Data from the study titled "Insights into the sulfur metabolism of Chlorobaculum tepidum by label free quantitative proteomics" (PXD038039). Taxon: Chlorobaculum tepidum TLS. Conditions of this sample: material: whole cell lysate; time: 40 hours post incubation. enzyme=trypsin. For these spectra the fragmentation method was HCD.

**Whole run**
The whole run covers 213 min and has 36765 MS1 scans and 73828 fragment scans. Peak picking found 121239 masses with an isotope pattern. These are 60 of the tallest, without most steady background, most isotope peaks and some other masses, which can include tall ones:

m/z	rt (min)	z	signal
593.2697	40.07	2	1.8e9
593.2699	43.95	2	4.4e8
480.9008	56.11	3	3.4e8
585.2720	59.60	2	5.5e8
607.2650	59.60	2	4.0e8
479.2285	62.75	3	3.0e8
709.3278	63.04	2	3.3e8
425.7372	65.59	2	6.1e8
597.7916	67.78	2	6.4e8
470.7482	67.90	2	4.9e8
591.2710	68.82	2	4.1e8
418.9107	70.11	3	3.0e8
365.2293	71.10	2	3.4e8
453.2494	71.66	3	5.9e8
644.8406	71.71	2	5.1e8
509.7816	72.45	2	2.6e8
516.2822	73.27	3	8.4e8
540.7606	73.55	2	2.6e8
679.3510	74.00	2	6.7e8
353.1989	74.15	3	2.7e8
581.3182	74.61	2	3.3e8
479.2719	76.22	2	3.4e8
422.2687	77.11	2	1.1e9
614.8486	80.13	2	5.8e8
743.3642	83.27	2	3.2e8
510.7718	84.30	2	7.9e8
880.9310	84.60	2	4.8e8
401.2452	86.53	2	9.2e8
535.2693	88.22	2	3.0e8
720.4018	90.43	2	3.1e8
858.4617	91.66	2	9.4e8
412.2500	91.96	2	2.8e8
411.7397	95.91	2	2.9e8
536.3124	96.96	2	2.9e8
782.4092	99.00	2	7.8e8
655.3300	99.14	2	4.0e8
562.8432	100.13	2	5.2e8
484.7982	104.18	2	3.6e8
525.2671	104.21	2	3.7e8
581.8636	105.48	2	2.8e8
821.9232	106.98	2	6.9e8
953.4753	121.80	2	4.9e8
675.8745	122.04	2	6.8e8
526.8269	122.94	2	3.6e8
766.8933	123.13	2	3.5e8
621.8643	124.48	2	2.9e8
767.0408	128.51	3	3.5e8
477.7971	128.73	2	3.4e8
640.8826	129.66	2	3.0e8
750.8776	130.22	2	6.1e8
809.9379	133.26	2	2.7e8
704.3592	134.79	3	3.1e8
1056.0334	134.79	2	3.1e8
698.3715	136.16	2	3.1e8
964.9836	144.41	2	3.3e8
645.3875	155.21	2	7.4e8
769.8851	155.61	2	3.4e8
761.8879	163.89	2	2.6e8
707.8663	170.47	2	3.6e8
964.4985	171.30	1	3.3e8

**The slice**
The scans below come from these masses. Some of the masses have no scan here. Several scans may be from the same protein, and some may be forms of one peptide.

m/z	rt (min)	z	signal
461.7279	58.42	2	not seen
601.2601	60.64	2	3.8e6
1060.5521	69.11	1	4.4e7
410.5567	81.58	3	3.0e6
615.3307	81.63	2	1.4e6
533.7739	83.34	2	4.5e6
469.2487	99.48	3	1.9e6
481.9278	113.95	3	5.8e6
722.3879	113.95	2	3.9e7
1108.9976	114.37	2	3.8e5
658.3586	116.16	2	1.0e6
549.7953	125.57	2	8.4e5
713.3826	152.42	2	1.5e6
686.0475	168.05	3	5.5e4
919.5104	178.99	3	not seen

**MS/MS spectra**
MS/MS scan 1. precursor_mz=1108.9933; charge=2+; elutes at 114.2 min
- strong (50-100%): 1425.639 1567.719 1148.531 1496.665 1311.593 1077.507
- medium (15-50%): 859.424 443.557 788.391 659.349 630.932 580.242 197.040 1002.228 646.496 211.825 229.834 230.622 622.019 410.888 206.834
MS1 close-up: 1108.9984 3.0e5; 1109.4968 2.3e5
Annotation:
mz,ion
659.349,y6
788.391,y7 +E
859.424,y8 +A
1077.507,y10 +SM
1148.531,y11 +A
1311.593,y12 +Y
1425.639,y13 +N
1496.665,y14 +A
1567.719,y15 +A
Leading candidate: GAAEASYAANYASMAEEVQAGR
How sure: 90%
Source protein: Precorrin-2 C20-methyltransferase (cbiL, Q8KFD9)

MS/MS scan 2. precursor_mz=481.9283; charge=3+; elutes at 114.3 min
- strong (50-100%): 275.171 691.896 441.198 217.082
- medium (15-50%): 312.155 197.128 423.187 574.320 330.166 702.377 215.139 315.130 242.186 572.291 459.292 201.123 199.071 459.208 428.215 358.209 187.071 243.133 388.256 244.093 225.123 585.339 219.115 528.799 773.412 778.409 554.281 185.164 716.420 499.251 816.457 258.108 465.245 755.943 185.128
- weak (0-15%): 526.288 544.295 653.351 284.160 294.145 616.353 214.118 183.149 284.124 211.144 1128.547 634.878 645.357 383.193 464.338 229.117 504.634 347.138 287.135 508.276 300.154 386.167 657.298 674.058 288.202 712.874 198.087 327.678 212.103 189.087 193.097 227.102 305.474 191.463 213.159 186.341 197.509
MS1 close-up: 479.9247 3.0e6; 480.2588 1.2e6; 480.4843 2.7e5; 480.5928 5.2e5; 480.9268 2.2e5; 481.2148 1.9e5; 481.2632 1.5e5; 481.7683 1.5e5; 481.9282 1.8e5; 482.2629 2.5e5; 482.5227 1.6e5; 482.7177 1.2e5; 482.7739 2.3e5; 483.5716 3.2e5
Annotation:
mz,ion
275.171,y2 +KQ
388.256,y3 +L
459.292,y4 +A
574.320,y5 +D
645.357,y6 +A
702.377,y7 +G
773.412,y8 +A
243.133,b2 +EL
330.166,b3 +S
459.208,b4 +E
572.291,b5 +I
225.123,b2-H2O
312.155,b3-H2O
441.198,b4-H2O
554.281,b5-H2O
653.351,b6-H2O
215.139,a2
544.295,a5
244.093,internal GAD
258.108,internal ADA
300.154,internal DAL
315.130,internal AGAD
Leading candidate: ELSEIVAGADALKQ
How sure: 99%
Source protein: ATP synthase gamma chain (atpG, Q8KAW9)

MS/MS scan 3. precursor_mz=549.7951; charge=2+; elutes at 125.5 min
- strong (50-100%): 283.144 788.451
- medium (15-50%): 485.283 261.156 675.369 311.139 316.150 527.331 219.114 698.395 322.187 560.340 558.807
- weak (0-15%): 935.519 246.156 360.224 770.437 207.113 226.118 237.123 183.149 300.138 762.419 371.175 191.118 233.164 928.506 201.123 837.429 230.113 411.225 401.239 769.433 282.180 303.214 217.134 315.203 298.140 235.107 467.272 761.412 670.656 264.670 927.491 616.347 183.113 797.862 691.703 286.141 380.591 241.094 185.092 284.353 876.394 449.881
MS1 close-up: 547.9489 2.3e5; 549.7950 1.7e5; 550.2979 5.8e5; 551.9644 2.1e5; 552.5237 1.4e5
Annotation:
mz,ion
261.156,y2 +NK
360.224,y3 +V
560.340,y5 +SL
675.369,y6 +D
788.451,y7 +L
935.519,y8 +F
311.139,b2 +YF
770.437,y7-H2O
283.144,a2
183.113,internal SL-H2O
201.123,internal SL
298.140,internal LDS-H2O
316.150,internal LDS
Leading candidate: YFLDSLVNK
How sure: 99%
Source protein: ABC transporter, ATP-binding protein (CT0375, Q8KFF2)

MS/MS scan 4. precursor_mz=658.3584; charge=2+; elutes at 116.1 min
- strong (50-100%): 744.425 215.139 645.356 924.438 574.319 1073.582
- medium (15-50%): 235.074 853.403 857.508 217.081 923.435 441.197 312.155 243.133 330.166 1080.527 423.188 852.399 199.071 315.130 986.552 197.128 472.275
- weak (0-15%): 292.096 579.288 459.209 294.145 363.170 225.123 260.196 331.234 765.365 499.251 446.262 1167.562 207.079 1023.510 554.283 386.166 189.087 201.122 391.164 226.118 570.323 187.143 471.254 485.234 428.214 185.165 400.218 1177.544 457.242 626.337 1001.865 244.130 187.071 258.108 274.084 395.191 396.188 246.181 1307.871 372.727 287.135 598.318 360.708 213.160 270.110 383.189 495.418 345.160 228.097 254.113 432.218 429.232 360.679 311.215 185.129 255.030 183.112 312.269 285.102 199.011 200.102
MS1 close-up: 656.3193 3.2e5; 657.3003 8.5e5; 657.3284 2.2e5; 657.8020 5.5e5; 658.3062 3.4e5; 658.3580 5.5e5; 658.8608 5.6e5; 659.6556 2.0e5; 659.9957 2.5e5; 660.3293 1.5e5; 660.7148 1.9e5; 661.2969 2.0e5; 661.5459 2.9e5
Compared with scan 2, the neutral mass is about 128.06 Da lighter. The peaks in common include scan 2's b2, b3 and b4. Shifted by that mass: scan 2's y3 to 260.196 (y2 here), y4 to 331.234 (y3 here), y5 to 446.262 (y4 here), y7 to 574.319 (y6 here), y8 to 645.356 (y7 here).
Annotation:
mz,ion
260.196,y2 +LK
331.234,y3 +A
446.262,y4 +D
574.319,y6 +GA
645.356,y7 +A
744.425,y8 +V
857.508,y9 +I
986.552,y10 +E
1073.582,y11 +S
243.133,b2 +EL
330.166,b3 +S
459.209,b4 +E
429.232,y4-NH3
225.123,b2-H2O
312.155,b3-H2O
441.197,b4-H2O
554.283,b5-H2O
215.139,a2
183.112,internal LS-H2O
185.129,internal AL
185.165,internal IV-CO
187.071,internal AD
189.087,internal SE-CO
199.071,internal SE-H2O
200.102,internal AGA
201.122,internal LS
213.160,internal IV
217.081,internal SE
258.108,internal ADA
315.130,internal AGAD
Leading candidate: ELSEIVAGADALK
How sure: 99%
Source protein: ATP synthase gamma chain (atpG, Q8KAW9)
Further peaks fit a co-eluting peptide: M(+15.99)SGVASWFQER, 2+, precursor 657.30. Ions: b2 235.074, b3 292.096, b4 391.164, y3 432.218, y4 579.288, y5 765.365, y6 852.399, y7 923.435

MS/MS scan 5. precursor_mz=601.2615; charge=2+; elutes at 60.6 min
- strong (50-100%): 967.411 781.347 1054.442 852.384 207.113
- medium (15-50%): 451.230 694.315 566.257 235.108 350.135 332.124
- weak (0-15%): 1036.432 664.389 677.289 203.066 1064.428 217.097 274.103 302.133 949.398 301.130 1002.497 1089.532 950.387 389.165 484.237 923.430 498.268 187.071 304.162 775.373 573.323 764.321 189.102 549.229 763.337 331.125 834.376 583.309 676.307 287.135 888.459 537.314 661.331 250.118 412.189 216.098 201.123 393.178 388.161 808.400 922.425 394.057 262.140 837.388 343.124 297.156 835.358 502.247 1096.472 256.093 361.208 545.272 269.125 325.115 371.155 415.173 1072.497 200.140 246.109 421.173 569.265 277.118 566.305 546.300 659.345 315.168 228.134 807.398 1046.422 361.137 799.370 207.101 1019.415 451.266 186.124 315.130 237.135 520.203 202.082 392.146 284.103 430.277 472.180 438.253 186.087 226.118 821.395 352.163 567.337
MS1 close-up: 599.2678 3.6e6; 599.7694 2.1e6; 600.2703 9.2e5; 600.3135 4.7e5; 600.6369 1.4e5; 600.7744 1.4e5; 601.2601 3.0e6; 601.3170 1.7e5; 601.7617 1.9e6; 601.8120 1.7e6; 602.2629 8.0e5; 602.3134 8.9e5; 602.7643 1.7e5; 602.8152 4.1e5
Annotation:
mz,ion
304.162,y2 +ER
451.230,y3 +F
566.257,y4 +D
694.315,y5 +Q
781.347,y6 +S
852.384,y7 +A
967.411,y8 +D
1054.442,y9 +S
235.108,b2 +FS
350.135,b3 +D
421.173,b4 +A
287.135,y2-NH3
549.229,y4-NH3
676.307,y5-H2O
677.289,y5-NH3
763.337,y6-H2O
764.321,y6-NH3
834.376,y7-H2O
835.358,y7-NH3
949.398,y8-H2O
950.387,y8-NH3
1036.432,y9-H2O
217.097,b2-H2O
332.124,b3-H2O
207.113,a2
393.178,a4
187.071,internal DA
203.066,internal SD
216.098,internal SQ
256.093,internal SDA-H2O
274.103,internal SDA
277.118,internal FE
331.125,internal SQD
361.137,internal SDAS
392.146,internal DFE
520.203,internal QDFE
Leading candidate: FSDASQDFER
How sure: 99%
Source protein: ABC transporter, ATP-binding protein (CT0375, Q8KFF2)

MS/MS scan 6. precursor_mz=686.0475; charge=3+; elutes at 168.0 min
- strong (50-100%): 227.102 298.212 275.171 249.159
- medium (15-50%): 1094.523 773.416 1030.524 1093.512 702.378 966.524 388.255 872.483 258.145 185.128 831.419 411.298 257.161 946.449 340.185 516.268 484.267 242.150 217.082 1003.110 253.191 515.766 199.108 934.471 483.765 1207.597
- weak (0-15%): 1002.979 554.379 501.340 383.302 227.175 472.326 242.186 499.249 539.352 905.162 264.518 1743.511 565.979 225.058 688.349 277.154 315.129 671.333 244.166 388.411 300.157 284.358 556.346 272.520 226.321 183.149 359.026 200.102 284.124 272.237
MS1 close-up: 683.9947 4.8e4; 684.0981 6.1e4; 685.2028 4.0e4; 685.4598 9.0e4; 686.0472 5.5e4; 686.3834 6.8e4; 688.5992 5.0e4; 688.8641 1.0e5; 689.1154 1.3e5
Against scan 2, the neutral mass is about 612.36 Da heavier. Shared peaks include scan 2's y2, y3, y7 and y8.
Annotation:
mz,ion
275.171,y2 +KQ
388.255,y3 +L
702.378,y7
773.416,y8 +A
872.483,y9 +V
200.102,b2 +QA
257.161,y2-H2O
258.145,y2-NH3
Leading candidate: QAAITKELSEIVAGADALKQ
How sure: 90%
Source protein: ATP synthase gamma chain (atpG, Q8KAW9)

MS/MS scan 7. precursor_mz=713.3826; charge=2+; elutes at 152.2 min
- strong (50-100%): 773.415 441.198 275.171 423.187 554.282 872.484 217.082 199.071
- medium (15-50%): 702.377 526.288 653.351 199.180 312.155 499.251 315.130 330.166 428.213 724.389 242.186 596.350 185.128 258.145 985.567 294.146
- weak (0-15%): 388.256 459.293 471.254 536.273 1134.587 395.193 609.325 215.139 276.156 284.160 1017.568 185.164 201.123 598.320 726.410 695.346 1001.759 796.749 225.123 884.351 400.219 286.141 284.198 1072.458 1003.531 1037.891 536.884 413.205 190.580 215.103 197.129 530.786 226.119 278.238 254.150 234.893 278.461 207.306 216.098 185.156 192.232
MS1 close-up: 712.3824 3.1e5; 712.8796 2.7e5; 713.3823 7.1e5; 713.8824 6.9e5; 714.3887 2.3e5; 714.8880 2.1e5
Compared with scan 2, the neutral mass is about 18.01 Da lighter. The peaks in common include that scan's y2, y3, y4, y7 and y8. Moved by the same mass: that scan's b2 to 225.123, b3 to 312.155, b4 to 441.198, b5 to 554.282.
Annotation:
mz,ion
275.171,y2 +KQ
388.256,y3 +L
459.293,y4 +A
702.377,y7 +GAD
773.415,y8 +A
872.484,y9 +V
985.567,y10 +I
225.123,b2 +(-18.01)-EL
312.155,b3 +S
441.198,b4 +E
554.282,b5 +I
653.351,b6 +V
724.389,b7 +A
258.145,y2-NH3
294.146,b3-H2O
423.187,b4-H2O
536.273,b5-H2O
197.129,a2
284.160,a3
413.205,a4
526.288,a5
185.128,internal AL
199.071,internal SE-H2O
201.123,internal LS
217.082,internal SE
242.186,internal LK
284.198,internal IVA
315.130,internal AGAD
330.166,internal LSE
Leading candidate: (-18.01)-ELSEIVAGADALKQ
How sure: 70%
Competing matches: anything else, 30%
Source protein: ATP synthase gamma chain (atpG, Q8KAW9), if the peptide is right

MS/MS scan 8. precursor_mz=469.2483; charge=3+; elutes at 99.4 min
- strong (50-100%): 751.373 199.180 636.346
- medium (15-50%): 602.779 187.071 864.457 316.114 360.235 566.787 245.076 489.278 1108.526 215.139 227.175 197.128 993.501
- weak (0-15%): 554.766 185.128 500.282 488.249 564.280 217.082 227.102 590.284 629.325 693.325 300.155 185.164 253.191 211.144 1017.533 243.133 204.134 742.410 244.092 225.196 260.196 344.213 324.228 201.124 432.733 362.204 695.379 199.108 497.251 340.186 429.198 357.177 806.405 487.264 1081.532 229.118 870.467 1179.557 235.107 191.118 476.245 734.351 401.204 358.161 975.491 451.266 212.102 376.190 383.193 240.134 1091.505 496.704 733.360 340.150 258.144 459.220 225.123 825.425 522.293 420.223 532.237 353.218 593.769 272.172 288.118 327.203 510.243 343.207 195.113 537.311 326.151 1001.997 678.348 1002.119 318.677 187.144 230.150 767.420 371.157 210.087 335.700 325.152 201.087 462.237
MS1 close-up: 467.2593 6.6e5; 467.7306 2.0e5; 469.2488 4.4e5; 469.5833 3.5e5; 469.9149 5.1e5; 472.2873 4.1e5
Annotation:
mz,ion
360.235,y3 +GKR
489.278,y4 +E
636.346,y5 +F
318.677,y5 2+
751.373,y6 +D
376.190,y6 2+
864.457,y7 +I
432.733,y7 2+
993.501,y8 +E
497.251,y8 2+
1108.526,y9 +D
554.766,y9 2+
1179.557,y10 +A
590.284,y10 2+
227.175,b2 +IL
343.207,y3-NH3
733.360,y6-H2O
734.351,y6-NH3
975.491,y8-H2O
488.249,y8-H2O 2+
1091.505,y9-NH3
199.180,a2
185.128,internal LA
187.071,internal AD
201.124,internal ID-CO
215.139,internal EI-CO
217.082,internal DE-CO
225.123,internal EI-H2O
229.118,internal ID
243.133,internal EI
245.076,internal DE
300.155,internal LAD
316.114,internal ADE
340.150,internal DEI-H2O
358.161,internal DEI
429.198,internal LADE
462.237,internal FEGK
Leading candidate: ILADEIDFEGKR
How sure: 99%
Source protein: ABC transporter, ATP-binding protein (CT0375, Q8KFF2)
Further peaks fit a co-eluting peptide: PTKFQLEEM(+15.99)LR, 3+, precursor 469.91. Ions: b2 199.108, b3 327.203, y4 564.280, y5 693.325, y6 806.405, y8 1081.532

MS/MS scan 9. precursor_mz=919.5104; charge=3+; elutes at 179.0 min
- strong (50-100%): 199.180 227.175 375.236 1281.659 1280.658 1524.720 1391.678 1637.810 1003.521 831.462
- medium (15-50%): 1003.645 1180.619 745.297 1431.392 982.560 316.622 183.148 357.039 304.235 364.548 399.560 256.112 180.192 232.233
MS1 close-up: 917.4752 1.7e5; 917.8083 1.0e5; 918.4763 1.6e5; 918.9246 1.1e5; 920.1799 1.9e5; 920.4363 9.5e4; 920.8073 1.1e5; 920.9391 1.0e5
Annotation:
mz,ion
375.236,y3 +SLR
831.462,y7
1280.658,y11
1524.720,y13 +DE
1637.810,y14 +L
227.175,b2 +LL
1391.678,y12-H2O
199.180,a2
1281.659,y11 isotope
Leading candidate: LLLQNPTLLLLDEPTNHLDIDSLR
How sure: 90%
Source protein: ABC transporter, ATP-binding protein (CT0375, Q8KFF2)

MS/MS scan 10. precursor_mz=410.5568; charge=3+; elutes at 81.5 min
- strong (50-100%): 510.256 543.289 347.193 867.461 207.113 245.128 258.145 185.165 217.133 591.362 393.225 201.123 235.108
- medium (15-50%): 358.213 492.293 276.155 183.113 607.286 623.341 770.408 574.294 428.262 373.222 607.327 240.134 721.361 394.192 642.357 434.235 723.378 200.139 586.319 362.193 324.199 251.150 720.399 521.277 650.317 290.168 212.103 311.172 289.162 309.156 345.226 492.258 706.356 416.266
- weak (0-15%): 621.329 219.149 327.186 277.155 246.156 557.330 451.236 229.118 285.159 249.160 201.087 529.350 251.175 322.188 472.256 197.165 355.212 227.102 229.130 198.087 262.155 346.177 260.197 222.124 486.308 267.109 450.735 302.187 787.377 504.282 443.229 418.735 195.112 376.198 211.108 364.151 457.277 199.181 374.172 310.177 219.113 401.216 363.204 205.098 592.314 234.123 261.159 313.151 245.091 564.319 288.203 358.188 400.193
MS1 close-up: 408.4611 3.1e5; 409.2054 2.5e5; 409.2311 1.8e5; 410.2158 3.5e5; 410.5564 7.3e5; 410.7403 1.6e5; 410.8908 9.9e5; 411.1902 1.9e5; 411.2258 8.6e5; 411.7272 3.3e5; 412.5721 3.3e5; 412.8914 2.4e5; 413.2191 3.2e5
Annotation:
mz,ion
276.155,y2 +EK
347.193,y3 +A
510.256,y4 +Y
623.341,y5 +L
770.408,y6 +F
867.461,y7 +P
434.235,y7 2+
235.108,b2 +YA
363.204,b3 +K
607.327,b5 +PF
258.145,y2-H2O
346.177,b3-NH3
443.229,b4-NH3
207.113,a2
358.213,internal PFL
364.151,internal YAE
373.222,internal KPF
486.308,internal KPFL
521.277,internal PFLY
592.314,internal PFLYA
Leading candidate: YAKPFLYAEK
How sure: 99%
Source protein: Precorrin-2 C20-methyltransferase (cbiL, Q8KFD9)

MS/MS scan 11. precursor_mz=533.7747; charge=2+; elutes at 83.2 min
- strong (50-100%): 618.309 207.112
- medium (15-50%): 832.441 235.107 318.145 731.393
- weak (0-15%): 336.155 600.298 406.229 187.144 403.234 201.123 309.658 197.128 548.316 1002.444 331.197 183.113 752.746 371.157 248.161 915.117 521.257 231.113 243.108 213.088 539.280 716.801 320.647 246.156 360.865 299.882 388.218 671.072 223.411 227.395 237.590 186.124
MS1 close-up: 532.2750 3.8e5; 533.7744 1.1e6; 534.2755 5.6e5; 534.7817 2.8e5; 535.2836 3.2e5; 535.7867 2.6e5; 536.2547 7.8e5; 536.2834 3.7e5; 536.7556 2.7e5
Annotation:
mz,ion
248.161,y2 +TK
406.229,y4 +GT
521.257,y5 +D
618.309,y6 +P
309.658,y6 2+
731.393,y7 +L
832.441,y8 +T
235.107,b2 +SF
336.155,b3 +T
331.197,y3-H2O
388.218,y4-H2O
600.298,y6-H2O
318.145,b3-H2O
207.112,a2
213.088,internal PD
371.157,internal PDGT
Leading candidate: SFTLPDGTTK
How sure: 99%
Source protein: ABC transporter, ATP-binding protein (CT0375, Q8KFF2)

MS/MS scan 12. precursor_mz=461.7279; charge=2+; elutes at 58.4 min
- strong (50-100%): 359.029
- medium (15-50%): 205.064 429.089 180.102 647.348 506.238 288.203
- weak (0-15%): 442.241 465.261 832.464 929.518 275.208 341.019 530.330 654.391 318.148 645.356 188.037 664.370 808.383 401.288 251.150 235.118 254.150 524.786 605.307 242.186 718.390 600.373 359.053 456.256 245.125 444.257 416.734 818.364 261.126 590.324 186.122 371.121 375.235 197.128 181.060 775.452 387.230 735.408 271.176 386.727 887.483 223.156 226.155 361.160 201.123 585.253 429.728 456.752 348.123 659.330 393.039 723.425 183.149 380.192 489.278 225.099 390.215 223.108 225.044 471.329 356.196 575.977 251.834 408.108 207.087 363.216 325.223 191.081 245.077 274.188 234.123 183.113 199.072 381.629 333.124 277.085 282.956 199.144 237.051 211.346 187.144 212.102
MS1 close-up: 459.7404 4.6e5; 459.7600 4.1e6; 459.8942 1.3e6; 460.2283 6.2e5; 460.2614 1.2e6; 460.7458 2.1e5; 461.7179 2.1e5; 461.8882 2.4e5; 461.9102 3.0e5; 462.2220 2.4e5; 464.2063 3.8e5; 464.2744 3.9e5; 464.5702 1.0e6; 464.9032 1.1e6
Annotation:
mz,ion
506.238,y4
605.307,y5 +V
718.390,y6 +L
205.064,b2 +GM(+15.99)
318.148,b3 +L
245.125,y2-NH3
442.241,y4-CH4SO
654.391,y6-CH4SO
254.150,b3-CH4SO
429.728,parent-CH4SO 2+
Leading candidate: GM(+15.99)LVPM(+15.99)SR
How sure: 90%
Source protein: Precorrin-2 C20-methyltransferase (cbiL, Q8KFD9)

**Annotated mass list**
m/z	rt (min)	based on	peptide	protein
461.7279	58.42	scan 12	GM(+15.99)LVPM(+15.99)SR	cbiL
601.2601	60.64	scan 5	FSDASQDFER	ABC transporter, ATP-binding protein (Q8KFF2)
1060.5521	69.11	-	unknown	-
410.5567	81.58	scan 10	YAKPFLYAEK	cbiL
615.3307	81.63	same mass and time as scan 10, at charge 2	YAKPFLYAEK	cbiL
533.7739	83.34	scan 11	SFTLPDGTTK	ABC transporter, ATP-binding protein (Q8KFF2)
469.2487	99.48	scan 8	ILADEIDFEGKR	ABC transporter, ATP-binding protein (Q8KFF2)
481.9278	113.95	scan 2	ELSEIVAGADALKQ	atpG
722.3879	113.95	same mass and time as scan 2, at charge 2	ELSEIVAGADALKQ	atpG
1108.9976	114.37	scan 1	GAAEASYAANYASMAEEVQAGR	cbiL
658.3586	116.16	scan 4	ELSEIVAGADALK	atpG
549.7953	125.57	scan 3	YFLDSLVNK	ABC transporter, ATP-binding protein (Q8KFF2)
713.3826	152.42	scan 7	(-18.01)-ELSEIVAGADALKQ (uncertain)	atpG, if the peptide is right
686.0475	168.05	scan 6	QAAITKELSEIVAGADALKQ	atpG
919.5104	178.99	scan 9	LLLQNPTLLLLDEPTNHLDIDSLR	ABC transporter, ATP-binding protein (Q8KFF2)

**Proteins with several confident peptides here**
- Scans 1, 10 and 12: 3 peptides of Precorrin-2 C20-methyltransferase (cbiL, Q8KFD9). These scans cover residues 66-73, 76-97 and 195-204 of its 246 residues.
- Scans 2, 4 and 6: 3 peptides of ATP synthase gamma chain (atpG, Q8KAW9). These scans cover residues 273-292 of its 292 residues. Scan 7 may belong here too.
- Scans 3, 5, 8, 9 and 11: 5 peptides of ABC transporter, ATP-binding protein (CT0375, Q8KFF2). These scans cover residues 131-140, 184-207, 344-353, 385-396 and 516-524 of its 651 residues.